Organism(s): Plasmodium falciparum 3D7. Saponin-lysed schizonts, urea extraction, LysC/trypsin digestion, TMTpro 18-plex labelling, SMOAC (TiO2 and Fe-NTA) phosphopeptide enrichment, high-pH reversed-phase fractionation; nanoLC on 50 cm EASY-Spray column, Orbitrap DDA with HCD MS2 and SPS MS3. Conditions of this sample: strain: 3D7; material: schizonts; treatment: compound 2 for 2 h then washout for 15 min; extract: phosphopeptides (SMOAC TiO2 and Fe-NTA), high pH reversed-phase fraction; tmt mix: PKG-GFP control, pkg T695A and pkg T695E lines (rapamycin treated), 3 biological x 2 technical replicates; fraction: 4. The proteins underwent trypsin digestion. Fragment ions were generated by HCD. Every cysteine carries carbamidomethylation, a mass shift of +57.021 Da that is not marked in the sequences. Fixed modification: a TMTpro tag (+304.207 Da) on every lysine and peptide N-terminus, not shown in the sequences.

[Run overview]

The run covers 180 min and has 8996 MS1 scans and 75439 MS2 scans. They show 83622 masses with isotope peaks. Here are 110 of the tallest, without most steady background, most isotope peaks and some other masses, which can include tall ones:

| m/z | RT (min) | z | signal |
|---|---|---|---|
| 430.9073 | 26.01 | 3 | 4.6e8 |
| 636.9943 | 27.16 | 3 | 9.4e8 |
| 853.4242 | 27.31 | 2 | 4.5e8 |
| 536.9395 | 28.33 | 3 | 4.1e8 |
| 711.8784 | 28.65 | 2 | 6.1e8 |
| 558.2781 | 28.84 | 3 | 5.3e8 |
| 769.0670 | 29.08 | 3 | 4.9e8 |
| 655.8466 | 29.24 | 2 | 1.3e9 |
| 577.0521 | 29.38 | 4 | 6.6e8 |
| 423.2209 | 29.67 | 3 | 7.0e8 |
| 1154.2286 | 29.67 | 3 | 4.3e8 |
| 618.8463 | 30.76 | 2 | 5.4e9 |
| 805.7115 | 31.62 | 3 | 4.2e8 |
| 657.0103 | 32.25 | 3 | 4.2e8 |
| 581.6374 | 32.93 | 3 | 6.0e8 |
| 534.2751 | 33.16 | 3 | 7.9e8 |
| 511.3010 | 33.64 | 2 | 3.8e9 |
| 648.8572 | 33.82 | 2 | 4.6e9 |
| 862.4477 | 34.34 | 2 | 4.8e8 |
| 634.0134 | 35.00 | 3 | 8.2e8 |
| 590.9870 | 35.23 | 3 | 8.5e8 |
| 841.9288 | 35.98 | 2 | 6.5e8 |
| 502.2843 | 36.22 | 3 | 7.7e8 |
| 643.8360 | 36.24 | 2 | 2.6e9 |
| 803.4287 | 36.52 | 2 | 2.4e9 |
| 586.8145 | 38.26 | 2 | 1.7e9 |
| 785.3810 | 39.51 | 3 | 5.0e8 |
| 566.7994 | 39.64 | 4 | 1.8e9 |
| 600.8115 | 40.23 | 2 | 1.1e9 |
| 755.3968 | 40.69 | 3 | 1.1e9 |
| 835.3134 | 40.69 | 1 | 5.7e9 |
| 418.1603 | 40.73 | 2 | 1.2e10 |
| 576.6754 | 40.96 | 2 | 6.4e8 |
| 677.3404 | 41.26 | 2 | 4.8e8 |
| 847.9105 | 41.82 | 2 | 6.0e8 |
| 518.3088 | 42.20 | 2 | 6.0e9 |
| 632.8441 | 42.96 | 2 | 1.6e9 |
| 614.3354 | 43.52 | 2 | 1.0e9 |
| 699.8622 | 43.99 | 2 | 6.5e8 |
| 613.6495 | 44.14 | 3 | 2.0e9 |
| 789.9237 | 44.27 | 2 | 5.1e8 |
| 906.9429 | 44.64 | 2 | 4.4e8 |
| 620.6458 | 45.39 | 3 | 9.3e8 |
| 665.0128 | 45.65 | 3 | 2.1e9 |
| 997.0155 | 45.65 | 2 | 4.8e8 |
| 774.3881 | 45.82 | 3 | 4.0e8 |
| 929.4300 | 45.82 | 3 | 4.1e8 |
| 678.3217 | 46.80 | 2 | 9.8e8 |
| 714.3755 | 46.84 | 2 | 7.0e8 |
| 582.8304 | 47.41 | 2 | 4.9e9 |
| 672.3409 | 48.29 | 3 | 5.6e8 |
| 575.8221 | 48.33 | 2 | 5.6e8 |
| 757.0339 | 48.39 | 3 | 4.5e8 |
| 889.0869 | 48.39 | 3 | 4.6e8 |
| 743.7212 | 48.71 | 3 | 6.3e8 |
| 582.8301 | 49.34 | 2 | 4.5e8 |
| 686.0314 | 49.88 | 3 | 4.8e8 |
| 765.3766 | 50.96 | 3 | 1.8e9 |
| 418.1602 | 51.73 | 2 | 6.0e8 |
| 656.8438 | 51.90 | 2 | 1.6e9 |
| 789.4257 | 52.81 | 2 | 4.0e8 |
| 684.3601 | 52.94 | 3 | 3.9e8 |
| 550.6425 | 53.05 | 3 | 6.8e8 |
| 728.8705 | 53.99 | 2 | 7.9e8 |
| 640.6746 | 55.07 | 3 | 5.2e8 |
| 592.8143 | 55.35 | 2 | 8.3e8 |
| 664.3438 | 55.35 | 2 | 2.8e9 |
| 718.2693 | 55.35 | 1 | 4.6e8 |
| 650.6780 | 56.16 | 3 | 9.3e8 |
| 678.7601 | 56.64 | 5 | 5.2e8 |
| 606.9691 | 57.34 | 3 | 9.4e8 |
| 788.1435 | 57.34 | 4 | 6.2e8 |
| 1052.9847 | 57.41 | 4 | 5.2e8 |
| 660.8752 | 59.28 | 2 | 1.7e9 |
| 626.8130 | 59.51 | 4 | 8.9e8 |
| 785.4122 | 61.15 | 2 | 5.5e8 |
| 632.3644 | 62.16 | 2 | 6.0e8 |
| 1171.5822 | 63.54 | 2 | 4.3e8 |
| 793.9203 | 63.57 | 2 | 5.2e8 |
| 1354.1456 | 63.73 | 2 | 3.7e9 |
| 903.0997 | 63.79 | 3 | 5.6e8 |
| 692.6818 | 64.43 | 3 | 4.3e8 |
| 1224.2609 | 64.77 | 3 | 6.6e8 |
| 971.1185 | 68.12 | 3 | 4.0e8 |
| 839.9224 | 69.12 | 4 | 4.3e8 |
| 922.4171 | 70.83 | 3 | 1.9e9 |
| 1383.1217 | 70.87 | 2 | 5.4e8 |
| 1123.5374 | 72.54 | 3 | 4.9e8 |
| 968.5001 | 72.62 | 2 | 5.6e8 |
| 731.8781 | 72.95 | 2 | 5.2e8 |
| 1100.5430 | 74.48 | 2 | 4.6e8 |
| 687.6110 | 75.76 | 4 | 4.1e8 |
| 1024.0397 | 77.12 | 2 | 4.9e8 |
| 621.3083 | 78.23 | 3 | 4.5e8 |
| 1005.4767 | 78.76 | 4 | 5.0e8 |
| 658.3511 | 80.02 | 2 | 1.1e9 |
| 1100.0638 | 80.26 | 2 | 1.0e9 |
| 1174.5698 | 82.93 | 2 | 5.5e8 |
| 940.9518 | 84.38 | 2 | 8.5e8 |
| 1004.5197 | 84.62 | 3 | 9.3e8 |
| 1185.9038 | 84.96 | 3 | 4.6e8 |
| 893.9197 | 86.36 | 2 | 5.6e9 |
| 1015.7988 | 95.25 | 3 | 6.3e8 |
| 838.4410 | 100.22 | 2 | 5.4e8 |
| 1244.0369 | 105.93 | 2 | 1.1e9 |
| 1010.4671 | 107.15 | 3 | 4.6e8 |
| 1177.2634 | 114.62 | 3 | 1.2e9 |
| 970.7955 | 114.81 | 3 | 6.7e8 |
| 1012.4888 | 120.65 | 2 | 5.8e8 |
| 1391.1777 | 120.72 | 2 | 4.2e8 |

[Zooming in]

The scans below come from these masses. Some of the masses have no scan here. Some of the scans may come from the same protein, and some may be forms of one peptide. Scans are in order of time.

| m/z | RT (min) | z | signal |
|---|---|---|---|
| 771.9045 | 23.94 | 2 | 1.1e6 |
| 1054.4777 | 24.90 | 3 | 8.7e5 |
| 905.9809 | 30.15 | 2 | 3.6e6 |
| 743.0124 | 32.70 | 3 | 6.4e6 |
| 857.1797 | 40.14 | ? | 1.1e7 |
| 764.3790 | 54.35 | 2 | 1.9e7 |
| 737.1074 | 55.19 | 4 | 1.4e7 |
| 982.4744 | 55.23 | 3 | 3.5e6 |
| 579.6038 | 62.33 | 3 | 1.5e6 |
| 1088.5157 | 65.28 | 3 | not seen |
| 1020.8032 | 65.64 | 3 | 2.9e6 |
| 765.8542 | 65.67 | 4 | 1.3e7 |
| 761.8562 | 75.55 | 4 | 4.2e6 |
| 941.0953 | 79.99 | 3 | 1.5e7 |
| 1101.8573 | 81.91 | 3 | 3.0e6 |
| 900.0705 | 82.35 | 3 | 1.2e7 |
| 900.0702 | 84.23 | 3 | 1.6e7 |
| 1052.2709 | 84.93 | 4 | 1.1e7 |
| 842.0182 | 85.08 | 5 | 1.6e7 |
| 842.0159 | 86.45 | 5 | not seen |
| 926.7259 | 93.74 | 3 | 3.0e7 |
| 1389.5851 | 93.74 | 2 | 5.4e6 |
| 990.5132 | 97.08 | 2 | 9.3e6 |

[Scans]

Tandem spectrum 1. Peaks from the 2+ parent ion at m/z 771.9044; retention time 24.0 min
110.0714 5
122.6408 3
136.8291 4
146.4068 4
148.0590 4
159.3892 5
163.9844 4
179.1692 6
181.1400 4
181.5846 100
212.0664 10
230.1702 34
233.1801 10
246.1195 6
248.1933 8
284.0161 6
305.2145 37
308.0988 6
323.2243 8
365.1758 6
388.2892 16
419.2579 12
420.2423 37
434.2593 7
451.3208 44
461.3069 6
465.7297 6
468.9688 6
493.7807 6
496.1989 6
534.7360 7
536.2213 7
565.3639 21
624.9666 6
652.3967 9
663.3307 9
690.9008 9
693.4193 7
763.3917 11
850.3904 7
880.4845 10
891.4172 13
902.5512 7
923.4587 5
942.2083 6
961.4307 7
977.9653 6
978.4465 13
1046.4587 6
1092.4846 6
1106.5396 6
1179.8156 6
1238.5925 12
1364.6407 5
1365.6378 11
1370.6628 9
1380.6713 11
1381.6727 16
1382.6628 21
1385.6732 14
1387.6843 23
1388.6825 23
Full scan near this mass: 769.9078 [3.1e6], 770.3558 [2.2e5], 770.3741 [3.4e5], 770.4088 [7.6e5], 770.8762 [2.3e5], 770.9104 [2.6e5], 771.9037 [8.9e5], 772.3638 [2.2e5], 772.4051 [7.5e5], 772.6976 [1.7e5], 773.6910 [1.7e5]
Candidates: {"DNNSDQNK": "possible"}
Source protein: Vesicle transport v-SNARE protein VTI1, putative (PF3D7_1236000, Q8I563), if the peptide is right
Fragment matches:
m/z 451.3208: y1
m/z 565.3639: y2
m/z 693.4193: y3
m/z 420.2423: b1
m/z 850.3904: b5
m/z 978.4465: b6
m/z 1092.4846: b7
m/z 1106.5396: y7-NH3
m/z 763.3917: parent-NH3 2+
m/z 305.2145: tag ion

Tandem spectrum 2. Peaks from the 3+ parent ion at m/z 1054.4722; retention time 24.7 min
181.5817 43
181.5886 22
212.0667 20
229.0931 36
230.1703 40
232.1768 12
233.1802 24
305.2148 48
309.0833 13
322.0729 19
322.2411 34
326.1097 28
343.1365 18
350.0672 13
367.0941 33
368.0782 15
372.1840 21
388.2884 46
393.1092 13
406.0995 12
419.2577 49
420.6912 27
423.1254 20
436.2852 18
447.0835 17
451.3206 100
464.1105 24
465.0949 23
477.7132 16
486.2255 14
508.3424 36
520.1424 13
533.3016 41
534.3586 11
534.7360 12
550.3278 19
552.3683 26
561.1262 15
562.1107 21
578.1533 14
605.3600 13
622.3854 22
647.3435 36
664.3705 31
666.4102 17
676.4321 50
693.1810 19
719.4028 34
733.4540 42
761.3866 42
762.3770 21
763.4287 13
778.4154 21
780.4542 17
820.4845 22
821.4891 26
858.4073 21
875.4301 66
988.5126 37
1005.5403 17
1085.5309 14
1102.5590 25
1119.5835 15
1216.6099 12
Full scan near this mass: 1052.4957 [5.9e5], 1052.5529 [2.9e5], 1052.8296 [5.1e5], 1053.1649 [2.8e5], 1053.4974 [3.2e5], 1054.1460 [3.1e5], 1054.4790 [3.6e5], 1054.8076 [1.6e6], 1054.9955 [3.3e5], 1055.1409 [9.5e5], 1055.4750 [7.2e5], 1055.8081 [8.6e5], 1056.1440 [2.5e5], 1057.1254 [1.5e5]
Candidates: no confident match

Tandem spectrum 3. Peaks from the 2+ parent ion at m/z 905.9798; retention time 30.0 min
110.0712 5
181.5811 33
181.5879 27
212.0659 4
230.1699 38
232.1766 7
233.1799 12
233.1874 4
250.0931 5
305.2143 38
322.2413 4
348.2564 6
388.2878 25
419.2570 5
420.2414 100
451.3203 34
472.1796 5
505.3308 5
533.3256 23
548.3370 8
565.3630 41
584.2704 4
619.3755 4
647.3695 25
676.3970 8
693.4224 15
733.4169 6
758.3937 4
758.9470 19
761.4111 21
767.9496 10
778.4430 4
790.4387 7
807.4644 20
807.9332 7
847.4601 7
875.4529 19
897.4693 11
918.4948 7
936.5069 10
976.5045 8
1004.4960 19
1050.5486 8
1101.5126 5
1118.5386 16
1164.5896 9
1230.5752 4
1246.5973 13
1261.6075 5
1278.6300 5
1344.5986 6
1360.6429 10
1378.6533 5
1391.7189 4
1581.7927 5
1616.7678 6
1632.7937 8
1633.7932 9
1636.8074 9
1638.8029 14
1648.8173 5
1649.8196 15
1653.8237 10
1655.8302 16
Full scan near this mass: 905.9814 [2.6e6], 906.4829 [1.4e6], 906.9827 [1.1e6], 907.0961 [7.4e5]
Candidates: {"DINNNENQNK": "confident"}
Source protein: Vesicle transport v-SNARE protein VTI1, putative (PF3D7_1236000, Q8I563)
Fragment matches:
m/z 451.3203: y1
m/z 565.3630: y2
m/z 693.4224: y3
m/z 807.4644: y4
m/z 936.5069: y5
m/z 1050.5486: y6
m/z 1164.5896: y7
m/z 1278.6300: y8
m/z 1391.7189: y9
m/z 420.2414: b1
m/z 533.3256: b2
m/z 647.3695: b3
m/z 761.4111: b4
m/z 875.4529: b5
m/z 1004.4960: b6
m/z 1118.5386: b7
m/z 1246.5973: b8
m/z 1360.6429: b9
m/z 548.3370: y2-NH3
m/z 676.3970: y3-NH3
m/z 790.4387: y4-NH3
m/z 918.4948: y5-H2O
m/z 1261.6075: y8-NH3
m/z 1101.5126: b7-NH3
m/z 505.3308: a2
m/z 619.3755: a3
m/z 733.4169: a4
m/z 847.4601: a5
m/z 976.5045: a6
m/z 897.4693: parent-NH3 2+
m/z 472.1796: internal NNNE
m/z 305.2143: tag ion

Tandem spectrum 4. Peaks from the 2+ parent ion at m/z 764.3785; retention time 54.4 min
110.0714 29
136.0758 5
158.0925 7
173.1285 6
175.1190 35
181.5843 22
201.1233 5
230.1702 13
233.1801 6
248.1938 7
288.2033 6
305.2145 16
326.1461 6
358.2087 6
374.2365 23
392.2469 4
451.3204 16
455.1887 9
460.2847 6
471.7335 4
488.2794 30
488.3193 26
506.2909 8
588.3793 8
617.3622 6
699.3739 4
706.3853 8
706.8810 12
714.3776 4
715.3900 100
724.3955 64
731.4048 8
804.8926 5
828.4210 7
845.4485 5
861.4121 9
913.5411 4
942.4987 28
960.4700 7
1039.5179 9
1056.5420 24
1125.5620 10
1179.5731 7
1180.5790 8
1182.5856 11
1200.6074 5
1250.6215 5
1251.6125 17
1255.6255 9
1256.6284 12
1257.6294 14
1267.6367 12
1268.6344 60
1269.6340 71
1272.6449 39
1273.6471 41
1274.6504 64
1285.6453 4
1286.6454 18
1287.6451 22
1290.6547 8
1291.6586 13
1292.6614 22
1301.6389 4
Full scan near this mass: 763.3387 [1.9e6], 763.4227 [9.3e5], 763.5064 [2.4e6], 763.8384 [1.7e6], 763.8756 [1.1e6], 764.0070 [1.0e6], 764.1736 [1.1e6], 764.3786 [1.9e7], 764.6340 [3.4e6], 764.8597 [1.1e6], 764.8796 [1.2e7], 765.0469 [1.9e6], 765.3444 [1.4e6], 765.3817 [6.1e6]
Candidates: {"S[Phospho]NPNNEISLR": "confident"}
Source protein: Lysine-rich membrane-associated PHISTb protein (PF3D7_0532400, Q8I3F0)
Fragment matches:
m/z 175.1190: y1
m/z 288.2033: y2
m/z 488.3193: y4
m/z 617.3622: y5
m/z 731.4048: y6
m/z 845.4485: y7
m/z 942.4987: y8
m/z 1056.5420: y9
m/z 158.0925: y1-NH3
m/z 358.2087: y3-NH3
m/z 714.3776: y6-NH3
m/z 828.4210: y7-NH3
m/z 1039.5179: y9-NH3
m/z 488.2794: b2-H3PO4
m/z 699.3739: b4-H3PO4
m/z 715.3900: parent-H3PO4 2+
m/z 326.1461: internal NPN
m/z 455.1887: internal PNNE
m/z 305.2145: tag ion

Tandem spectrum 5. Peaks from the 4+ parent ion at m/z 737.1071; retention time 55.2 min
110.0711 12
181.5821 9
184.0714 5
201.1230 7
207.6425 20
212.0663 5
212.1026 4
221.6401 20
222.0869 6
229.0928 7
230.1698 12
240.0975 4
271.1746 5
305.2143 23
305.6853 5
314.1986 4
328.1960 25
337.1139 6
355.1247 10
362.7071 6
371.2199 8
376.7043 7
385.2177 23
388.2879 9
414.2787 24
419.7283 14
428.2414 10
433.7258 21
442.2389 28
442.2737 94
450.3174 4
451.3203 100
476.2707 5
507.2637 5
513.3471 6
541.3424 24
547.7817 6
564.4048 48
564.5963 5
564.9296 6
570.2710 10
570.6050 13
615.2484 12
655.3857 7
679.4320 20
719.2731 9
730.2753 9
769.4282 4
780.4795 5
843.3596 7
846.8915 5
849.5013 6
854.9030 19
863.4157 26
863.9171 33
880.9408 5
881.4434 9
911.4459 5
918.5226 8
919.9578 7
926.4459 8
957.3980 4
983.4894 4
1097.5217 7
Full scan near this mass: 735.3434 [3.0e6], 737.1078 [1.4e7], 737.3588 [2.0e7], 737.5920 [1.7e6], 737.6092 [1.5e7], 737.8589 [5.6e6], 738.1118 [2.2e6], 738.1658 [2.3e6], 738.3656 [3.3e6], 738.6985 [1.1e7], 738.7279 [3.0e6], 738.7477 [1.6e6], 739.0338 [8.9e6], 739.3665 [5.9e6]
Candidates: {"HVNNNLDNNRDDICS[Phospho]TDLK": "probable"}
Source protein: Uncharacterized protein (PF3D7_1121100, Q8IIF6)
Fragment matches:
m/z 451.3203: y1
m/z 564.4048: y2
m/z 679.4320: y3
m/z 780.4795: y4
m/z 442.2737: b1
m/z 221.6401: b1 2+
m/z 541.3424: b2
m/z 271.1746: b2 2+
m/z 655.3857: b3
m/z 328.1960: b3 2+
m/z 769.4282: b4
m/z 385.2177: b4 2+
m/z 442.2389: b5 2+
m/z 863.4157: b12 2+
m/z 919.9578: b13 2+
m/z 849.5013: y5-H3PO4
m/z 926.4459: y13-H3PO4 2+
m/z 376.7043: b4-NH3 2+
m/z 433.7258: b5-NH3 2+
m/z 547.7817: b7-NH3 2+
m/z 854.9030: b12-NH3 2+
m/z 911.4459: b13-NH3 2+
m/z 414.2787: a1
m/z 513.3471: a2
m/z 229.0928: internal NN
m/z 110.0711: immonium H
m/z 305.2143: tag ion
m/z 863.9171: b12 2+ iso1

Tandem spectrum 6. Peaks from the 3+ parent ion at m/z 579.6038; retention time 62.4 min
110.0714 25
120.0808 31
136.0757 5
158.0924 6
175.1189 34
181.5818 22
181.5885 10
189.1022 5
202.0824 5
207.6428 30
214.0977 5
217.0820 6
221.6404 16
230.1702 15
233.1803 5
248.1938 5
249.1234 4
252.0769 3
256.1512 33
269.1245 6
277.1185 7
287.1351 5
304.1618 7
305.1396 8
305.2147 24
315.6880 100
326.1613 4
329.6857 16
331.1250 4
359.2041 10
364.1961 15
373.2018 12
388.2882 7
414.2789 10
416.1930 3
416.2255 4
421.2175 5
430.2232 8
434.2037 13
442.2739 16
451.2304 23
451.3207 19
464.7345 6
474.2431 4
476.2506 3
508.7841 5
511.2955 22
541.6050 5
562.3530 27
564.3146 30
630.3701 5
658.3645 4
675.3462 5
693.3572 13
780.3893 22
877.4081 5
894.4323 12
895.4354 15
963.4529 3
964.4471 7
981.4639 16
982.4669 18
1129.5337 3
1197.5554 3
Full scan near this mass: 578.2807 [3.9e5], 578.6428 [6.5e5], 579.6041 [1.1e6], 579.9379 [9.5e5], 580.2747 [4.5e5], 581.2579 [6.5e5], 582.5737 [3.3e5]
Candidates: {"HS[Phospho]FSNSEIFER": "confident"}
Source protein: Merozoite surface protein P38 (PFS38, Q8I423)
Fragment matches:
m/z 175.1189: y1
m/z 304.1618: y2
m/z 451.2304: y3
m/z 564.3146: y4
m/z 693.3572: y5
m/z 780.3893: y6
m/z 894.4323: y7
m/z 981.4639: y8
m/z 442.2739: b1
m/z 221.6404: b1 2+
m/z 305.1396: b2 2+
m/z 158.0924: y1-NH3
m/z 287.1351: y2-NH3
m/z 434.2037: y3-NH3
m/z 675.3462: y5-H2O
m/z 877.4081: y7-NH3
m/z 963.4529: y8-H2O
m/z 1197.5554: y10-H3PO4
m/z 511.2955: b2-H3PO4
m/z 256.1512: b2-H3PO4 2+
m/z 658.3645: b3-H3PO4
m/z 329.6857: b3-H3PO4 2+
m/z 373.2018: b4-H3PO4 2+
m/z 430.2232: b5-H3PO4 2+
m/z 414.2789: a1
m/z 202.0824: internal SN
m/z 217.0820: internal SE
m/z 249.1234: internal FE-CO
m/z 277.1185: internal FE
m/z 331.1250: internal NSE
m/z 110.0714: immonium H
m/z 120.0808: immonium F
m/z 305.2147: tag ion
m/z 982.4669: y8 iso1

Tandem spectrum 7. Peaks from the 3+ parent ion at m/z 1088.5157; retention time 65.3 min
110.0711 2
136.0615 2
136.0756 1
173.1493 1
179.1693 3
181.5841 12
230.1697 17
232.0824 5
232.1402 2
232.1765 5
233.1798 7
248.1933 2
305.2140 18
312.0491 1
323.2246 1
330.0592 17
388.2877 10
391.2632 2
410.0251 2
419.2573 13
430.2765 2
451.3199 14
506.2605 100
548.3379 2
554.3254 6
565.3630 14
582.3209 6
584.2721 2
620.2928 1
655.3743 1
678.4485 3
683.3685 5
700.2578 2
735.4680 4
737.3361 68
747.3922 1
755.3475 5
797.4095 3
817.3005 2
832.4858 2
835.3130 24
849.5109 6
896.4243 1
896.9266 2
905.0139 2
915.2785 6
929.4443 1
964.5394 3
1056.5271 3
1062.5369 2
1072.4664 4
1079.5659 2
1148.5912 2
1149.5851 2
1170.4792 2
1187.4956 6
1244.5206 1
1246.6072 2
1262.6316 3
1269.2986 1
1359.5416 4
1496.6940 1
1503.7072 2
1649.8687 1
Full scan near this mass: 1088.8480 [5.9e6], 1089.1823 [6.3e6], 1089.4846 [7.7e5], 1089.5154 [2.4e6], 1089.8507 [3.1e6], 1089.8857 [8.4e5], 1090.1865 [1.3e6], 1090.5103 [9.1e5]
Candidates: unknown

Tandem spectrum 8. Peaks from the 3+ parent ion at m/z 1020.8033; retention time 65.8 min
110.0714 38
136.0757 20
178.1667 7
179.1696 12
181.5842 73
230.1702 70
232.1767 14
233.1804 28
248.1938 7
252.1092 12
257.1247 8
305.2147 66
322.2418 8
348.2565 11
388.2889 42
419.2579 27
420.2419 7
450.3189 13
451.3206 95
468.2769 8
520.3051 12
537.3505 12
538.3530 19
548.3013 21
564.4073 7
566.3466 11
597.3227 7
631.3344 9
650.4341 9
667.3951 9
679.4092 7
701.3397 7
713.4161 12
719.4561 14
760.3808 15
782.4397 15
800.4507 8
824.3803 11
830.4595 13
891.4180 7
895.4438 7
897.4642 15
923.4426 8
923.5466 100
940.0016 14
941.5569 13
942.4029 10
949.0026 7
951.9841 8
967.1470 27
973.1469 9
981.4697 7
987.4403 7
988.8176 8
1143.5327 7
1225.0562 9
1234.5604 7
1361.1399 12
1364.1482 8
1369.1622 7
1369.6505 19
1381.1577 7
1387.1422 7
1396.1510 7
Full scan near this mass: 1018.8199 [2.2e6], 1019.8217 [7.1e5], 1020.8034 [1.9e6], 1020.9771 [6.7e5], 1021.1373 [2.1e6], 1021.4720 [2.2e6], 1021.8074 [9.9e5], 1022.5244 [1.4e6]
Candidates: {"NEM[Oxidation]EYGYCEHKDS[Phospho]FDK": "probable", "NEM[Oxidation]EYGY[Phospho]CEHKDSFDK": "unlikely"}
Source protein: Nucleotidyltransferase, putative (PF3D7_1332400, A0A5K1K8X2)
Fragment matches (top candidate):
m/z 451.3206: y1
m/z 566.3466: y2
m/z 713.4161: y3
m/z 419.2579: b1
m/z 548.3013: b2
m/z 824.3803: b4
m/z 987.4403: b5
m/z 782.4397: y4-H3PO4
m/z 897.4642: y5-H3PO4
m/z 631.3344: b3-CH4SO
m/z 760.3808: b4-CH4SO
m/z 923.4426: b5-CH4SO
m/z 1143.5327: b7-CH4SO
m/z 520.3051: a2
m/z 110.0714: immonium H
m/z 136.0757: immonium Y
m/z 305.2147: tag ion

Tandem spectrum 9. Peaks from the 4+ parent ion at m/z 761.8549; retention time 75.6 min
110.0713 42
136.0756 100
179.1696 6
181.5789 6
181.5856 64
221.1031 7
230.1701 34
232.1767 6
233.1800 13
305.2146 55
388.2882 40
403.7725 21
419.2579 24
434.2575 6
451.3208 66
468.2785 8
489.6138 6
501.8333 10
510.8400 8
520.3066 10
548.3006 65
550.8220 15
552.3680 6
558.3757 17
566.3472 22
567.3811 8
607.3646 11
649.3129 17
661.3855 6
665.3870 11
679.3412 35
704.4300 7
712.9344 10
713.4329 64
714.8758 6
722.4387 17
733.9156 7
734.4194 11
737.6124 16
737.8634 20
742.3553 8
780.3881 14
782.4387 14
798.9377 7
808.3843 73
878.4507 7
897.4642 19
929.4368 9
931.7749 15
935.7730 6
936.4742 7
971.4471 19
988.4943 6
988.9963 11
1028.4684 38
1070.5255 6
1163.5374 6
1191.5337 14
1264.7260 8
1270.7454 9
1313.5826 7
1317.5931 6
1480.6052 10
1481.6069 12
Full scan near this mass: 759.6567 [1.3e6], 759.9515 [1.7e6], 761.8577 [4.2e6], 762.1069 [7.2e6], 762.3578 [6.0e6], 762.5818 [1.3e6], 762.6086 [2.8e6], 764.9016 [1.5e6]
Compared with scan 8, the neutral mass is about 16.00 Da lighter. Shared peaks include that scan's b1, b2, y1 and y2. Shifted by that mass: that scan's b4 to 808.3843, b5 to 971.4471.
Candidates: {"NEMEYGYCEHKDS[Phospho]FDK": "confident"}
Source protein: Nucleotidyltransferase, putative (PF3D7_1332400, A0A5K1K8X2)
Fragment matches:
m/z 451.3208: y1
m/z 566.3472: y2
m/z 1313.5826: y15 2+
m/z 419.2579: b1
m/z 548.3006: b2
m/z 679.3412: b3
m/z 808.3843: b4
m/z 971.4471: b5
m/z 1028.4684: b6
m/z 1191.5337: b7
m/z 1480.6052: b9
m/z 782.4387: y4-H3PO4
m/z 897.4642: y5-H3PO4
m/z 665.3870: y6-H3PO4 2+
m/z 733.9156: y7-H3PO4 2+
m/z 878.4507: y9-H3PO4 2+
m/z 988.4943: y11-H3PO4 2+
m/z 520.3066: a2
m/z 780.3881: a4
m/z 1163.5374: a7
m/z 110.0713: immonium H
m/z 136.0756: immonium Y
m/z 305.2146: tag ion
m/z 734.4194: y7-H3PO4 2+ iso1
m/z 988.9963: y11-H3PO4 2+ iso1
m/z 1481.6069: b9 iso1

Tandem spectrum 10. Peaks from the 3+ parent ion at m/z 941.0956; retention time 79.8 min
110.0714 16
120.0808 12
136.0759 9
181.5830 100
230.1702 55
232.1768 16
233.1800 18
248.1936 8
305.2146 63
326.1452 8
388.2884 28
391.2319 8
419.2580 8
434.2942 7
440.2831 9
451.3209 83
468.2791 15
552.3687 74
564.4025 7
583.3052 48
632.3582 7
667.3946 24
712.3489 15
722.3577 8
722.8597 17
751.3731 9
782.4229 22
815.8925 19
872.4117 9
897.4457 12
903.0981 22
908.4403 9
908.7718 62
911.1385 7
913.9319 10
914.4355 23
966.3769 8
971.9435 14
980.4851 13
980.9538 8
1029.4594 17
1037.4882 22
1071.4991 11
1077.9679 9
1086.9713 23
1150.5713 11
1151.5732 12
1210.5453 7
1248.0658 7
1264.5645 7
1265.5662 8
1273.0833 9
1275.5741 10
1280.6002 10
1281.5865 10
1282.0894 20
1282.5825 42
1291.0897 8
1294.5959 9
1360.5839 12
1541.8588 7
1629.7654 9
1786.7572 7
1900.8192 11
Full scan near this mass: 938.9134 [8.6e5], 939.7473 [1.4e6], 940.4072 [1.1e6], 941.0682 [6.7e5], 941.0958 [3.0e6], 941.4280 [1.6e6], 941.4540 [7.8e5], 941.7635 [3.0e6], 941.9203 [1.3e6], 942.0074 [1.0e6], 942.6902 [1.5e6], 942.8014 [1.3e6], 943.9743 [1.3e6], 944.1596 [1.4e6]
Candidates: {"YDEGREIFEGENT[Phospho]DDDTK": "confident"}
Source protein: Uncharacterized protein (PF3D7_1466800, Q8IKG9)
Fragment matches:
m/z 451.3209: y1
m/z 552.3687: y2
m/z 667.3946: y3
m/z 782.4229: y4
m/z 897.4457: y5
m/z 468.2791: b1
m/z 583.3052: b2
m/z 712.3489: b3
m/z 722.3577: b9 2+
m/z 1629.7654: b11
m/z 872.4117: b12 2+
m/z 434.2942: y1-NH3
m/z 980.4851: y6-H3PO4
m/z 1280.6002: y9-H3PO4
m/z 1037.4882: b6-NH3
m/z 1150.5713: b7-NH3
m/z 913.9319: b13-H3PO4 2+
m/z 440.2831: a1
m/z 908.4403: parent-H3PO4 3+
m/z 120.0808: immonium F
m/z 136.0759: immonium Y
m/z 305.2146: tag ion
m/z 1151.5732: b7-NH3 iso1

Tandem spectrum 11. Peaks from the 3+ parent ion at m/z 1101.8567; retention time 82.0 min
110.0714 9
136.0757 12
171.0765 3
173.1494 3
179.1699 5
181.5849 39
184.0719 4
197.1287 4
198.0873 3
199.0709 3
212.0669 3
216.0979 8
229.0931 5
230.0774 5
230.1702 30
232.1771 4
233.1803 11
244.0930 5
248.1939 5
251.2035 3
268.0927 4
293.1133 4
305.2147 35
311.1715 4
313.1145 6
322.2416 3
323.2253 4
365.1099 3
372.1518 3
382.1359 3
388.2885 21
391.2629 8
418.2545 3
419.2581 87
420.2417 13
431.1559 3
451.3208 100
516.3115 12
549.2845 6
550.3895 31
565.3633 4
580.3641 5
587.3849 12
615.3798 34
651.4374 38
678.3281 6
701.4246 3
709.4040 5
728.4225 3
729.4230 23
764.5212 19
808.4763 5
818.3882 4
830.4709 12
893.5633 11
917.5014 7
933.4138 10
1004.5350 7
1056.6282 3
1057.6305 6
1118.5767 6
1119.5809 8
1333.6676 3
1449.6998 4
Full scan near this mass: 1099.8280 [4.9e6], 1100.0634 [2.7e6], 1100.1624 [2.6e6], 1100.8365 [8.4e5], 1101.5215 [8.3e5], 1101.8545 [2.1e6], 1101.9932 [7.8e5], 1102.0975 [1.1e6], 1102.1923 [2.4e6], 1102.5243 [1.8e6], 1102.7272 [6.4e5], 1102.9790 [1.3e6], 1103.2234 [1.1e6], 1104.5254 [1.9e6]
Candidates: {"NPVNTSSNTNDSTNNES[Phospho]SYELTVK": "unlikely", "NPVNTSSNTNDSTNNESS[Phospho]YELTVK": "unlikely", "NPVNTSSNTNDS[Phospho]TNNESSYELTVK": "unlikely", "NPVNTSSNTNDST[Phospho]NNESSYELTVK": "unlikely"}
Source protein: Uncharacterized protein (PF3D7_1466800, Q8IKG9)
Fragment matches (top candidate):
m/z 451.3208: y1
m/z 550.3895: y2
m/z 651.4374: y3
m/z 764.5212: y4
m/z 893.5633: y5
m/z 1056.6282: y6
m/z 419.2581: b1
m/z 516.3115: b2
m/z 615.3798: b3
m/z 729.4230: b4
m/z 830.4709: b5
m/z 917.5014: b6
m/z 1004.5350: b7
m/z 1118.5767: b8
m/z 1333.6676: b10
m/z 391.2629: a1
m/z 587.3849: a3
m/z 701.4246: a4
m/z 197.1287: internal PV
m/z 198.0873: internal NT-H2O
m/z 216.0979: internal NT
m/z 229.0931: internal NN
m/z 230.0774: internal ND
m/z 244.0930: internal NE
m/z 293.1133: internal YE
m/z 311.1715: internal PVN
m/z 136.0757: immonium Y
m/z 305.2147: tag ion

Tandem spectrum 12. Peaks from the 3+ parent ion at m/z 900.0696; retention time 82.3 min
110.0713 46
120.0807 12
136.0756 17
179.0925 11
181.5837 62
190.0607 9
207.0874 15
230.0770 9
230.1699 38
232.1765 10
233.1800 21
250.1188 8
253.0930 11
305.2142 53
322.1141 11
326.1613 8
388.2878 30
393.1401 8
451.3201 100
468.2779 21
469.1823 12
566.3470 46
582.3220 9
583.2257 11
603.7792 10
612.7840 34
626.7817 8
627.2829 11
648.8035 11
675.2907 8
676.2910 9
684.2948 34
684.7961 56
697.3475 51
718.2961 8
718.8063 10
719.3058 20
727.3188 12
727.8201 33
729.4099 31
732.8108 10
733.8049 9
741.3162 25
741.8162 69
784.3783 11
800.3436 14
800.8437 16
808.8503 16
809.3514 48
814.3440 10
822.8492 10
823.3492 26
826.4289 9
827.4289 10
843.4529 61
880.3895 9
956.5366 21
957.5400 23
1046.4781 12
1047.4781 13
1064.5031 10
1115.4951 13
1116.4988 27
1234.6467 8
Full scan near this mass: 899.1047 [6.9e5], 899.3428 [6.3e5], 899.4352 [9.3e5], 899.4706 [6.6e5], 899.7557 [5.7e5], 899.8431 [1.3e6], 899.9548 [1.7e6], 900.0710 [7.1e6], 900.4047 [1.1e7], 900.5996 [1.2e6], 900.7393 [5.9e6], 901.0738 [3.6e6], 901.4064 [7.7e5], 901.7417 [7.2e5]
Candidates: {"YNDSDFS[Phospho]HDNYINYDK": "probable"}
Source protein: Uncharacterized protein (PF3D7_1121100, Q8IIF6)
Fragment matches:
m/z 451.3201: y1
m/z 566.3470: y2
m/z 729.4099: y3
m/z 843.4529: y4
m/z 956.5366: y5
m/z 468.2779: b1
m/z 582.3220: b2
m/z 697.3475: b3
m/z 784.3783: b4
m/z 1046.4781: b6
m/z 826.4289: y4-NH3
m/z 1115.4951: b7-H3PO4
m/z 626.7817: b8-H3PO4 2+
m/z 684.2948: b9-H3PO4 2+
m/z 741.3162: b10-H3PO4 2+
m/z 822.8492: b11-H3PO4 2+
m/z 393.1401: internal DNY
m/z 110.0713: immonium H
m/z 120.0807: immonium F
m/z 136.0756: immonium Y
m/z 305.2142: tag ion
m/z 627.2829: b8-H3PO4 2+ iso1
m/z 684.7961: b9-H3PO4 2+ iso1
m/z 957.5400: y5 iso1
m/z 1047.4781: b6 iso1

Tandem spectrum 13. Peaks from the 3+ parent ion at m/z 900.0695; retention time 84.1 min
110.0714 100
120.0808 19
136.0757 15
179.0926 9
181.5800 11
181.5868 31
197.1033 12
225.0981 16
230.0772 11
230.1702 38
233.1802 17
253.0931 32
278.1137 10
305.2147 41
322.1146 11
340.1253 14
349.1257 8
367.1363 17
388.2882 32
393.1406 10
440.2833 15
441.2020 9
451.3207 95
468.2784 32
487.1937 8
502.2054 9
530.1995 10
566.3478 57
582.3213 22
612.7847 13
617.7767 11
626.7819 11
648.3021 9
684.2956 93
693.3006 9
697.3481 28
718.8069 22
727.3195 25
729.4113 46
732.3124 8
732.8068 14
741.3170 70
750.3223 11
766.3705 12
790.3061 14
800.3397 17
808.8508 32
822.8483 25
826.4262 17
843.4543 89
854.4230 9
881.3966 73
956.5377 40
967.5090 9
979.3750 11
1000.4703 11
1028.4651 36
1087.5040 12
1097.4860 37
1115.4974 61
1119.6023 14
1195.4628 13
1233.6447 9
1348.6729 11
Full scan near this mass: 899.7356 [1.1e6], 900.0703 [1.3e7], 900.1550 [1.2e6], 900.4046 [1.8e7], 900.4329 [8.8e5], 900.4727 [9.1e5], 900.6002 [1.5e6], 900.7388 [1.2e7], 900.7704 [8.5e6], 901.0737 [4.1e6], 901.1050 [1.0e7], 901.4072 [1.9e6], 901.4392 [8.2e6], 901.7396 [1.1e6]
Same precursor as scan 12, but 2 min later. A modification may sit on another residue here, which would move the fragments between the two sites. Recurring here: scan 12's b1, b2, b3, y1, y2, y3, y4 and y5.
Candidates: {"YNDS[Phospho]DFSHDNYINYDK": "confident"}
Source protein: Uncharacterized protein (PF3D7_1121100, Q8IIF6)
Fragment matches:
m/z 451.3207: y1
m/z 566.3478: y2
m/z 729.4113: y3
m/z 843.4543: y4
m/z 956.5377: y5
m/z 1119.6023: y6
m/z 1233.6447: y7
m/z 1348.6729: y8
m/z 468.2784: b1
m/z 582.3213: b2
m/z 697.3481: b3
m/z 979.3750: b5
m/z 790.3061: b10 2+
m/z 826.4262: y4-NH3
m/z 766.3705: b4-H3PO4
m/z 881.3966: b5-H3PO4
m/z 1028.4651: b6-H3PO4
m/z 1115.4974: b7-H3PO4
m/z 1195.4628: b7-H2O
m/z 626.7819: b8-H3PO4 2+
m/z 684.2956: b9-H3PO4 2+
m/z 741.3170: b10-H3PO4 2+
m/z 822.8483: b11-H3PO4 2+
m/z 440.2833: a1
m/z 197.1033: internal SH-CO
m/z 225.0981: internal SH
m/z 230.0772: internal ND
m/z 253.0931: internal HD
m/z 278.1137: internal NY
m/z 322.1146: internal SHD-H2O
m/z 340.1253: internal SHD
m/z 367.1363: internal HDN
m/z 393.1406: internal DNY
m/z 487.1937: internal DFSH
m/z 530.1995: internal HDNY
m/z 110.0714: immonium H
m/z 120.0808: immonium F
m/z 136.0757: immonium Y
m/z 305.2147: tag ion

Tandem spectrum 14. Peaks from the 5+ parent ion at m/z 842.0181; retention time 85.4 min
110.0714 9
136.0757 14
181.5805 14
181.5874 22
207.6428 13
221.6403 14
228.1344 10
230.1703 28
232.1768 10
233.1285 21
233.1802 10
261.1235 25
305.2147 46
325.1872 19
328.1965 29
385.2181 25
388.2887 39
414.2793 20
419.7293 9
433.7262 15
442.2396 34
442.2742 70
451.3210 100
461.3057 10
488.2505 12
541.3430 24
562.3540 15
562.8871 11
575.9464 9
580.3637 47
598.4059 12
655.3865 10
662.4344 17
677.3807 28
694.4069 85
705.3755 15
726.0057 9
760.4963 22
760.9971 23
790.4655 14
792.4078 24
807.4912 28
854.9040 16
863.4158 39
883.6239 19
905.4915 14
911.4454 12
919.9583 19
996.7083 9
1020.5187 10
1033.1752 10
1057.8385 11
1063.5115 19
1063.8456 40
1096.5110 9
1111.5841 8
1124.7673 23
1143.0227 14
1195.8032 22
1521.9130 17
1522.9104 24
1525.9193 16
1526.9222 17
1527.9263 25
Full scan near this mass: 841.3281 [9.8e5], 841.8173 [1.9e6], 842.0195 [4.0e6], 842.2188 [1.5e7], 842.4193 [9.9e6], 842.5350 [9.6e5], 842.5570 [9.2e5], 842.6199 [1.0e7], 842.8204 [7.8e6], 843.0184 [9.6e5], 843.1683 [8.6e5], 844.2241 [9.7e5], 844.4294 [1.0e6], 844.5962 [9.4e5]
Relative to scan 5, the neutral mass is about 1260.65 Da heavier. Recurring here: that scan's b2, b3, b3 2+, b4 2+, b5 2+, b12 2+, b13 2+ and y1.
Candidates: {"HVNNNLDNNRDDICS[Phospho]TDLKEDDILNEK": "likely", "HVNNNLDNNRDDICST[Phospho]DLKEDDILNEK": "unlikely"}
Source protein: Uncharacterized protein (PF3D7_1121100, Q8IIF6)
Fragment matches (top candidate):
m/z 451.3210: y1
m/z 580.3637: y2
m/z 694.4069: y3
m/z 807.4912: y4
m/z 442.2742: b1
m/z 221.6403: b1 2+
m/z 541.3430: b2
m/z 655.3865: b3
m/z 328.1965: b3 2+
m/z 385.2181: b4 2+
m/z 442.2396: b5 2+
m/z 1111.5841: b7
m/z 863.4158: b12 2+
m/z 575.9464: b12 3+
m/z 919.9583: b13 2+
m/z 1057.8385: b21 3+
m/z 562.3540: y2-H2O
m/z 677.3807: y3-NH3
m/z 790.4655: y4-NH3
m/z 433.7262: b5-NH3 2+
m/z 854.9040: b12-NH3 2+
m/z 911.4454: b13-NH3 2+
m/z 414.2793: a1
m/z 228.1344: internal NL
m/z 792.4078: internal KEDD
m/z 110.0714: immonium H
m/z 305.2147: tag ion

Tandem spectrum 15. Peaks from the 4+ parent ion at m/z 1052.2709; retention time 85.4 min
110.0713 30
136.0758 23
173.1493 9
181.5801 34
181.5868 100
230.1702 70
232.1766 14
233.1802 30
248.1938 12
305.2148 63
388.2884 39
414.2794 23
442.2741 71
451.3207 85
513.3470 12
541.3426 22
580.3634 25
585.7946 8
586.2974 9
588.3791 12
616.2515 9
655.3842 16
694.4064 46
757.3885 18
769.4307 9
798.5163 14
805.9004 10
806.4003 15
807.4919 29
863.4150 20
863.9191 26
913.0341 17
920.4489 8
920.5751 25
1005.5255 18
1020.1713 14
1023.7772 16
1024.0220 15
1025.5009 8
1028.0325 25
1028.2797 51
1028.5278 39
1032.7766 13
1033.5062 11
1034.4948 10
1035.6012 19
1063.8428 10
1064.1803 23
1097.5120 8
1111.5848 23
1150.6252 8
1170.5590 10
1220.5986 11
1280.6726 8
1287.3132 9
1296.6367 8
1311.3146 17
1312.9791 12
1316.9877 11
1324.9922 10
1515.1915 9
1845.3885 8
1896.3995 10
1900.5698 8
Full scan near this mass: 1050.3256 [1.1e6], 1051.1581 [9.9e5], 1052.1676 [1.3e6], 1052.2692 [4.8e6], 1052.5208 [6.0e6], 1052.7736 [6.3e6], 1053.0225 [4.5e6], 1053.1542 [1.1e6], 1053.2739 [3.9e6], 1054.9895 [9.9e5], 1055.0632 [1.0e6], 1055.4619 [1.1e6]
Against scan 5, the neutral mass is about 1260.66 Da heavier. Recurring here: scan 5's b1, b2, b3, b4, b12 2+ and y1.
Candidates: {"HVNNNLDNNRDDICS[Phospho]TDLKEDDILNEK": "likely", "HVNNNLDNNRDDICST[Phospho]DLKEDDILNEK": "unlikely"}
Source protein: Uncharacterized protein (PF3D7_1121100, Q8IIF6)
Fragment matches (top candidate):
m/z 451.3207: y1
m/z 580.3634: y2
m/z 694.4064: y3
m/z 807.4919: y4
m/z 920.5751: y5
m/z 1035.6012: y6
m/z 1150.6252: y7
m/z 913.0341: y10 2+
m/z 442.2741: b1
m/z 541.3426: b2
m/z 655.3842: b3
m/z 769.4307: b4
m/z 1111.5848: b7
m/z 805.9004: b11 2+
m/z 863.4150: b12 2+
m/z 414.2794: a1
m/z 513.3470: a2
m/z 110.0713: immonium H
m/z 305.2148: tag ion
m/z 806.4003: b11 2+ iso1
m/z 863.9191: b12 2+ iso1

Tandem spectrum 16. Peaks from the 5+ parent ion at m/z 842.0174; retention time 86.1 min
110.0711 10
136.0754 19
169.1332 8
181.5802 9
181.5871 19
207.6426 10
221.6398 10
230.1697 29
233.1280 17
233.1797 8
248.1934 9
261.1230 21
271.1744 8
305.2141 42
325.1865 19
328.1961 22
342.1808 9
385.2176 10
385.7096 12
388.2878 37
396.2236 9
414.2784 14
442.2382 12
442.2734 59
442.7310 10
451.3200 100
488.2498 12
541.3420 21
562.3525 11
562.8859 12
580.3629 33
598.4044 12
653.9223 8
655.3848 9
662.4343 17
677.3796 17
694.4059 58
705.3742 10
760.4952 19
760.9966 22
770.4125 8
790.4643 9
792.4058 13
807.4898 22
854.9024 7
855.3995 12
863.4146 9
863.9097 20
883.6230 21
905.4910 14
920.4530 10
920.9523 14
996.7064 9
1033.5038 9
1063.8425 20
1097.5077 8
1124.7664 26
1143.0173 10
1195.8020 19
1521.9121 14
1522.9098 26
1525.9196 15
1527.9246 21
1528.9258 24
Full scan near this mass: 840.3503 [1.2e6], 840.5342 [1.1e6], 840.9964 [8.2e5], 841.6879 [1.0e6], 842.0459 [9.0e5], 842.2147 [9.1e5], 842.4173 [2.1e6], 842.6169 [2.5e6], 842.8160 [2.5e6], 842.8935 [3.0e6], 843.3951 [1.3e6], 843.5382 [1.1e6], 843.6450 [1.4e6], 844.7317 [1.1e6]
Against scan 5, the neutral mass is about 1260.65 Da heavier. Shared peaks include scan 5's b2, b2 2+, b3, b3 2+, b4 2+, b5 2+, b12 2+ and y1.
Candidates: {"HVNNNLDNNRDDICS[Phospho]TDLKEDDILNEK": "possible", "HVNNNLDNNRDDICST[Phospho]DLKEDDILNEK": "unlikely"}
Source protein: Uncharacterized protein (PF3D7_1121100, Q8IIF6)
Fragment matches (top candidate):
m/z 451.3200: y1
m/z 580.3629: y2
m/z 694.4059: y3
m/z 807.4898: y4
m/z 442.2734: b1
m/z 221.6398: b1 2+
m/z 541.3420: b2
m/z 271.1744: b2 2+
m/z 655.3848: b3
m/z 328.1961: b3 2+
m/z 385.2176: b4 2+
m/z 442.2382: b5 2+
m/z 863.4146: b12 2+
m/z 562.3525: y2-H2O
m/z 677.3796: y3-NH3
m/z 790.4643: y4-NH3
m/z 854.9024: b12-NH3 2+
m/z 414.2784: a1
m/z 792.4058: internal KEDD
m/z 110.0711: immonium H
m/z 305.2141: tag ion
m/z 855.3995: b12-NH3 2+ iso1

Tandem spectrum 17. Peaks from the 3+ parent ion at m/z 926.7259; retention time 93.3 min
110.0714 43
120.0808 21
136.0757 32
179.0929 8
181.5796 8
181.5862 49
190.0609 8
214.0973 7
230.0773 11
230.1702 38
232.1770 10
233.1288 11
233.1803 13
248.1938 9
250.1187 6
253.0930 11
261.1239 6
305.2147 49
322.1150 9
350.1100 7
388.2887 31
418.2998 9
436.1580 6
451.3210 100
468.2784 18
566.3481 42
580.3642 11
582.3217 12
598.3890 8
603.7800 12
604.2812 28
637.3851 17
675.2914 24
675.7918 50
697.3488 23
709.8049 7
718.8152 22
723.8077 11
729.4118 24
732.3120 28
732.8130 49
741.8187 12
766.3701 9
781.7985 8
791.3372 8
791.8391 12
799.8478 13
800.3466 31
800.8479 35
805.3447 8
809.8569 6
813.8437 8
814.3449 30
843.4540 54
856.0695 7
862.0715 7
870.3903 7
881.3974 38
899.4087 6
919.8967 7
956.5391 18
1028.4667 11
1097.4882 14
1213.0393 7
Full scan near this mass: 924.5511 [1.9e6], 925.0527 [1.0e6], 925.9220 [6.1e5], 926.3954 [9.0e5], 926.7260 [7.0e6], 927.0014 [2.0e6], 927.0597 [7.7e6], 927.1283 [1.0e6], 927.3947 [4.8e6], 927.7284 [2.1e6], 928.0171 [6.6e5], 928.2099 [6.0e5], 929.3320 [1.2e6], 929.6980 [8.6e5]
Against scan 12, the neutral mass is about 79.97 Da heavier. Shared peaks include scan 12's b1, b2, b3, y1, y2, y3, y4 and y5.
Candidates: {"YNDS[Phospho]DFS[Phospho]HDNYINYDK": "likely", "YNDS[Phospho]DFSHDNY[Phospho]INYDK": "unlikely", "YNDSDFS[Phospho]HDNY[Phospho]INYDK": "unlikely"}
Source protein: Uncharacterized protein (PF3D7_1121100, Q8IIF6)
Fragment matches (top candidate):
m/z 451.3210: y1
m/z 566.3481: y2
m/z 729.4118: y3
m/z 843.4540: y4
m/z 956.5391: y5
m/z 468.2784: b1
m/z 582.3217: b2
m/z 697.3488: b3
m/z 766.3701: b4-H3PO4
m/z 881.3974: b5-H3PO4
m/z 1028.4667: b6-H3PO4
m/z 110.0714: immonium H
m/z 120.0808: immonium F
m/z 136.0757: immonium Y
m/z 305.2147: tag ion

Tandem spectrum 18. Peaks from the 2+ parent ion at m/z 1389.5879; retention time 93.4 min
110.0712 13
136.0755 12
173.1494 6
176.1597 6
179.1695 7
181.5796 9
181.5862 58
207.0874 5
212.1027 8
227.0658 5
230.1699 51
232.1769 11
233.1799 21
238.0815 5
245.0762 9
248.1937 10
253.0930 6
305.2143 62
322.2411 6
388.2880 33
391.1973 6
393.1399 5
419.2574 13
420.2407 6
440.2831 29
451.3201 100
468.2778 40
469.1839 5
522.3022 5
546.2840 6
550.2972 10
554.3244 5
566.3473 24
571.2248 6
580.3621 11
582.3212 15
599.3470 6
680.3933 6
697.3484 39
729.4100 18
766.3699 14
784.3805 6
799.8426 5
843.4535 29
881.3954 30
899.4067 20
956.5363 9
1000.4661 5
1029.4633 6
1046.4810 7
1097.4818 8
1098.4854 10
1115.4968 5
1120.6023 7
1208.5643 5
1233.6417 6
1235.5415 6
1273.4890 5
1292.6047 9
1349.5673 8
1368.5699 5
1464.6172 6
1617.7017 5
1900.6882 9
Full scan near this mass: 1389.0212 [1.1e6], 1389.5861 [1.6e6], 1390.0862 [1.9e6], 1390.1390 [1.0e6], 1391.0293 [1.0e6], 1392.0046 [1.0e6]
Against scan 12, the neutral mass is about 79.97 Da heavier. Recurring here: scan 12's b3, b4, b6, y1, y2, y3, y4 and y5.
Candidates: {"YNDSDFS[Phospho]HDNY[Phospho]INYDK": "confident"}
Source protein: Uncharacterized protein (PF3D7_1121100, Q8IIF6)
Fragment matches:
m/z 451.3201: y1
m/z 566.3473: y2
m/z 729.4100: y3
m/z 843.4535: y4
m/z 956.5363: y5
m/z 468.2778: b1
m/z 582.3212: b2
m/z 697.3484: b3
m/z 784.3805: b4
m/z 899.4067: b5
m/z 1046.4810: b6
m/z 766.3699: b4-H2O
m/z 881.3954: b5-H2O
m/z 1115.4968: b7-H3PO4
m/z 440.2831: a1
m/z 554.3244: a2
m/z 253.0930: internal HD
m/z 391.1973: internal INY
m/z 393.1399: internal NYD
m/z 110.0712: immonium H
m/z 136.0755: immonium Y
m/z 305.2143: tag ion

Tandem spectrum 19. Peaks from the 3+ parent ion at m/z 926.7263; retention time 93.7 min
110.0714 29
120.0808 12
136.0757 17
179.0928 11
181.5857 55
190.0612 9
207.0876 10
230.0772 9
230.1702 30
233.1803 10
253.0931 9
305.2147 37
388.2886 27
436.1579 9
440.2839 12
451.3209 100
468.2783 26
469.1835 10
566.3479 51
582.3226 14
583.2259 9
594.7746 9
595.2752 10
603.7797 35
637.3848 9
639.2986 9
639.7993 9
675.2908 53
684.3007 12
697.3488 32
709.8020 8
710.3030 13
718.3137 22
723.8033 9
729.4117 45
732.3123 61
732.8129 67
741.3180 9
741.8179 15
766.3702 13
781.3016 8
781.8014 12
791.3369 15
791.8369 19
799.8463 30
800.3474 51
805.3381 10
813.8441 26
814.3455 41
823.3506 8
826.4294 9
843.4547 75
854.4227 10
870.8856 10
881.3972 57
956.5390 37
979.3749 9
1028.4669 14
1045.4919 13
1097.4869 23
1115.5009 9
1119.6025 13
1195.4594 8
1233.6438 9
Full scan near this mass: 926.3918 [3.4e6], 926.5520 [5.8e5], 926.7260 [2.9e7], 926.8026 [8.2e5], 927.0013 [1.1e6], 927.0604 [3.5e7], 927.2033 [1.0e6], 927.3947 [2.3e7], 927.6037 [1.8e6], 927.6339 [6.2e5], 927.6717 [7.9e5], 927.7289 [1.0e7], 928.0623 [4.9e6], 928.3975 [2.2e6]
Same neutral mass as scan 18, in a different charge state and at about the same time. A modification may sit on another residue here, which would move the fragments between the two sites. The peaks in common include scan 18's b1, b2, b3, y1, y2, y3, y4 and y5.
Candidates: {"YNDS[Phospho]DFS[Phospho]HDNYINYDK": "probable", "YNDS[Phospho]DFSHDNY[Phospho]INYDK": "unlikely"}
Source protein: Uncharacterized protein (PF3D7_1121100, Q8IIF6)
Fragment matches (top candidate):
m/z 451.3209: y1
m/z 566.3479: y2
m/z 729.4117: y3
m/z 843.4547: y4
m/z 956.5390: y5
m/z 1119.6025: y6
m/z 1233.6438: y7
m/z 468.2783: b1
m/z 582.3226: b2
m/z 697.3488: b3
m/z 979.3749: b5
m/z 826.4294: y4-NH3
m/z 766.3702: b4-H3PO4
m/z 881.3972: b5-H3PO4
m/z 1028.4669: b6-H3PO4
m/z 1195.4594: b7-H3PO4
m/z 781.3016: b10-H3PO4 2+
m/z 440.2839: a1
m/z 230.0772: internal ND
m/z 253.0931: internal HD
m/z 110.0714: immonium H
m/z 120.0808: immonium F
m/z 136.0757: immonium Y
m/z 305.2147: tag ion
m/z 781.8014: b10-H3PO4 2+ iso1

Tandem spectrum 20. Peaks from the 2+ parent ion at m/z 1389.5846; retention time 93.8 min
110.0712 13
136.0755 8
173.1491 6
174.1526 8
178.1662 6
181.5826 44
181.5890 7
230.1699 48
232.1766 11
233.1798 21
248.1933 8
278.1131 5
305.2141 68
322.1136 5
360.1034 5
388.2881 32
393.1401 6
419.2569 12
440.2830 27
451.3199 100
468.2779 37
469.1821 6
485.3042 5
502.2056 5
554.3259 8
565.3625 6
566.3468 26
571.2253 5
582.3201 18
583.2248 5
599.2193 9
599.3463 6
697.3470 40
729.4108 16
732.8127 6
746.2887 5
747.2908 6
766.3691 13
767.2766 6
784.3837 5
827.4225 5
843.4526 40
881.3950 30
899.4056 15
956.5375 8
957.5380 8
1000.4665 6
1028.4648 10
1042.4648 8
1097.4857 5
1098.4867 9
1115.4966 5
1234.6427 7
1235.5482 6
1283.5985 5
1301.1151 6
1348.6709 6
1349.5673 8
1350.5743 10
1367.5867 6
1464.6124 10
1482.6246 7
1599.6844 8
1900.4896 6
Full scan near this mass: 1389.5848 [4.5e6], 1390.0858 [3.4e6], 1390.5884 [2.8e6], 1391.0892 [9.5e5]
The same neutral mass as scan 19, at another charge and at about the same time. A modification may sit on another residue here, which would move the fragments between the two sites. Shared peaks include scan 19's b1, b2, b3, y1, y2, y3, y4 and y5.
Candidates: {"YNDSDFS[Phospho]HDNY[Phospho]INYDK": "probable", "YNDS[Phospho]DFSHDNY[Phospho]INYDK": "unlikely"}
Source protein: Uncharacterized protein (PF3D7_1121100, Q8IIF6)
Fragment matches (top candidate):
m/z 451.3199: y1
m/z 566.3468: y2
m/z 729.4108: y3
m/z 843.4526: y4
m/z 956.5375: y5
m/z 468.2779: b1
m/z 582.3201: b2
m/z 697.3470: b3
m/z 784.3837: b4
m/z 899.4056: b5
m/z 766.3691: b4-H2O
m/z 881.3950: b5-H2O
m/z 1028.4648: b6-H2O
m/z 1115.4966: b7-H3PO4
m/z 1367.5867: b9-H3PO4
m/z 440.2830: a1
m/z 554.3259: a2
m/z 278.1131: internal NY
m/z 393.1401: internal NYD
m/z 110.0712: immonium H
m/z 136.0755: immonium Y
m/z 305.2141: tag ion
m/z 957.5380: y5 iso1

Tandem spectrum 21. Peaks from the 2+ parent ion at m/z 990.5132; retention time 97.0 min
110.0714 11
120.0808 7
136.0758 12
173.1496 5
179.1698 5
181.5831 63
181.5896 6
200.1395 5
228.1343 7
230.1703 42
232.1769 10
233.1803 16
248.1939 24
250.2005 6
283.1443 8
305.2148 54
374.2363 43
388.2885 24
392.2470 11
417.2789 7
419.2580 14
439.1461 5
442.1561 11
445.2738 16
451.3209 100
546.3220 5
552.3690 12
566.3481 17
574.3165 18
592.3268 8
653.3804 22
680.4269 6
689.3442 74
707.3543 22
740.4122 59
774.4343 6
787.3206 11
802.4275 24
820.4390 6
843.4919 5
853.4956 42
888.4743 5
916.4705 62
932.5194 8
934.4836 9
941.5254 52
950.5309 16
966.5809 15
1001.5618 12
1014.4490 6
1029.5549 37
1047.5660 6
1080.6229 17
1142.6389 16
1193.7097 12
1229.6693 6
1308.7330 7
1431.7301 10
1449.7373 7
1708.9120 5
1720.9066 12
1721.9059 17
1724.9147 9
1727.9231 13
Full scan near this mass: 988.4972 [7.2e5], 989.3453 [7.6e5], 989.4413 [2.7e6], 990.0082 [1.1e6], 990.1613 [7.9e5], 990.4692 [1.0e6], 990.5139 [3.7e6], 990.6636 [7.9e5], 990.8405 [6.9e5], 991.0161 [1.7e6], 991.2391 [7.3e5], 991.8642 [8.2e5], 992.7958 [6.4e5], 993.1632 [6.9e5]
Candidates: {"S[Phospho]AEDINILSSDK": "confident"}
Source protein: Nucleotidyltransferase, putative (PF3D7_1332400, A0A5K1K8X2)
Fragment matches:
m/z 451.3209: y1
m/z 566.3481: y2
m/z 653.3804: y3
m/z 740.4122: y4
m/z 853.4956: y5
m/z 966.5809: y6
m/z 1080.6229: y7
m/z 1193.7097: y8
m/z 1308.7330: y9
m/z 787.3206: b4
m/z 1014.4490: b6
m/z 445.2738: b2-H3PO4
m/z 574.3165: b3-H3PO4
m/z 689.3442: b4-H3PO4
m/z 802.4275: b5-H3PO4
m/z 916.4705: b6-H3PO4
m/z 1029.5549: b7-H3PO4
m/z 1142.6389: b8-H3PO4
m/z 1229.6693: b9-H3PO4
m/z 1431.7301: b11-H3PO4
m/z 941.5254: parent-H3PO4 2+
m/z 200.1395: internal IN-CO
m/z 228.1343: internal IN
m/z 305.2148: tag ion

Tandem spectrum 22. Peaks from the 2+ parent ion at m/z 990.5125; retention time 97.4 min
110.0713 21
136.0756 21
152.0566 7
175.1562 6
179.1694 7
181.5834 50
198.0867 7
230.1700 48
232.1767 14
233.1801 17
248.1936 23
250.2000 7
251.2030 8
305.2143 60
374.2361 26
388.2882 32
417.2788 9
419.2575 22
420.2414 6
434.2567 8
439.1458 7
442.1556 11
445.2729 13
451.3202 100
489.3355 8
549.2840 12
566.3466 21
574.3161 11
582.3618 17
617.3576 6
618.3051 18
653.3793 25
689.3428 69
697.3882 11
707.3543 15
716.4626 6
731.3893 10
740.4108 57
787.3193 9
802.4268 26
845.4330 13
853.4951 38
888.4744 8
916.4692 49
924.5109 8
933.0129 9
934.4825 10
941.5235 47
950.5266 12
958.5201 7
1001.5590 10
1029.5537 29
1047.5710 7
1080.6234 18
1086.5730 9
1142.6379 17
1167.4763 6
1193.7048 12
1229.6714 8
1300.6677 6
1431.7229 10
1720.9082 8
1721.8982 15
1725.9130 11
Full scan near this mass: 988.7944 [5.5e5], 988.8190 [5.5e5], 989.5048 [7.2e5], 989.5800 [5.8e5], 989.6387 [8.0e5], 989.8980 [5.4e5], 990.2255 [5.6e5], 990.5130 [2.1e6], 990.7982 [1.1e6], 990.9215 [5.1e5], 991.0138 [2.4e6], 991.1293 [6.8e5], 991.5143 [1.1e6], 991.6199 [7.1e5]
The same precursor as scan 21 and at about the same time. Recurring here: scan 21's b4, y1, y2, y3, y4, y5, y7 and y8.
Candidates: {"S[Phospho]AEDINILSSDK": "confident"}
Source protein: Nucleotidyltransferase, putative (PF3D7_1332400, A0A5K1K8X2)
Fragment matches:
m/z 451.3202: y1
m/z 566.3466: y2
m/z 653.3793: y3
m/z 740.4108: y4
m/z 853.4951: y5
m/z 1080.6234: y7
m/z 1193.7048: y8
m/z 787.3193: b4
m/z 445.2729: b2-H3PO4
m/z 574.3161: b3-H3PO4
m/z 689.3428: b4-H3PO4
m/z 802.4268: b5-H3PO4
m/z 916.4692: b6-H3PO4
m/z 1029.5537: b7-H3PO4
m/z 1142.6379: b8-H3PO4
m/z 1229.6714: b9-H3PO4
m/z 1431.7229: b11-H3PO4
m/z 941.5235: parent-H3PO4 2+
m/z 305.2143: tag ion

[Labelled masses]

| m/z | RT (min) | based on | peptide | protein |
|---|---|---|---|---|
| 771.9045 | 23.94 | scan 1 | DNNSDQNK (only a guess) | Vesicle transport v-SNARE protein VTI1, putative (Q8I563), if the peptide is right |
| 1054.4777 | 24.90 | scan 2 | unknown | - |
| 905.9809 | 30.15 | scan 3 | DINNNENQNK | Vesicle transport v-SNARE protein VTI1, putative (Q8I563) |
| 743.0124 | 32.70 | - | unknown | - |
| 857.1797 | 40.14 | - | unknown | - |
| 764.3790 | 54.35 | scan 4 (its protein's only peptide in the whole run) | S[Phospho]NPNNEISLR | Lysine-rich membrane-associated PHISTb protein (Q8I3F0) (rests on one peptide) |
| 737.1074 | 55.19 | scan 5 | HVNNNLDNNRDDICS[Phospho]TDLK | Uncharacterized protein (Q8IIF6) |
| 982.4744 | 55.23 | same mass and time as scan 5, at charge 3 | HVNNNLDNNRDDICS[Phospho]TDLK | Uncharacterized protein (Q8IIF6) |
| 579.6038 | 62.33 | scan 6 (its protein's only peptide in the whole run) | HS[Phospho]FSNSEIFER | PFS38 (rests on one peptide) |
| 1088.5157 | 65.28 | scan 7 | unknown | - |
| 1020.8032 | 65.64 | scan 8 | NEM[Oxidation]EYGYCEHKDS[Phospho]FDK (site uncertain) | Nucleotidyltransferase, putative (A0A5K1K8X2) |
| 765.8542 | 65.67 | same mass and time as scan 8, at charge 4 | NEM[Oxidation]EYGYCEHKDS[Phospho]FDK (site uncertain) | Nucleotidyltransferase, putative (A0A5K1K8X2) |
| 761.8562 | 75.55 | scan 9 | NEMEYGYCEHKDS[Phospho]FDK | Nucleotidyltransferase, putative (A0A5K1K8X2) |
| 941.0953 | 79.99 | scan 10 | YDEGREIFEGENT[Phospho]DDDTK | Uncharacterized protein (Q8IKG9) |
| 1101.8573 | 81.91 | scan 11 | NPVNTSSNTNDSTNNES[Phospho]SYELTVK (site uncertain) | Uncharacterized protein (Q8IKG9) |
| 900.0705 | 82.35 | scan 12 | YNDSDFS[Phospho]HDNYINYDK | Uncharacterized protein (Q8IIF6) |
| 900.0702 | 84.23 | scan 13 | YNDS[Phospho]DFSHDNYINYDK | Uncharacterized protein (Q8IIF6) |
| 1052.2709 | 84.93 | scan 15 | HVNNNLDNNRDDICS[Phospho]TDLKEDDILNEK (site uncertain) | Uncharacterized protein (Q8IIF6) |
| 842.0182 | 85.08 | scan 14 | HVNNNLDNNRDDICS[Phospho]TDLKEDDILNEK (site uncertain) | Uncharacterized protein (Q8IIF6) |
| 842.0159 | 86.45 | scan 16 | HVNNNLDNNRDDICS[Phospho]TDLKEDDILNEK (site uncertain) | Uncharacterized protein (Q8IIF6) |
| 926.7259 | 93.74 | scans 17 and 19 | YNDS[Phospho]DFS[Phospho]HDNYINYDK (site uncertain) | Uncharacterized protein (Q8IIF6) |
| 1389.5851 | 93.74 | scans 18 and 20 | YNDSDFS[Phospho]HDNY[Phospho]INYDK | Uncharacterized protein (Q8IIF6) |
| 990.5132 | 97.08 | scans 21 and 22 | S[Phospho]AEDINILSSDK | Nucleotidyltransferase, putative (A0A5K1K8X2) |

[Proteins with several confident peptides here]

- Scans 5, 12, 13, 14, 15, 16, 17, 18, 19 and 20: 3 peptides of Uncharacterized protein (PF3D7_1121100, Q8IIF6). These scans cover residues 551-566 and 643-669 of its 1544 residues.
- Scans 8, 9, 21 and 22: 2 peptides of Nucleotidyltransferase, putative (PF3D7_1332400, A0A5K1K8X2). These scans cover residues 80-91 and 146-161 of its 858 residues.
- Scans 10 and 11: 2 peptides of Uncharacterized protein (PF3D7_1466800, Q8IKG9). These scans cover residues 57-74 and 851-874 of its 902 residues.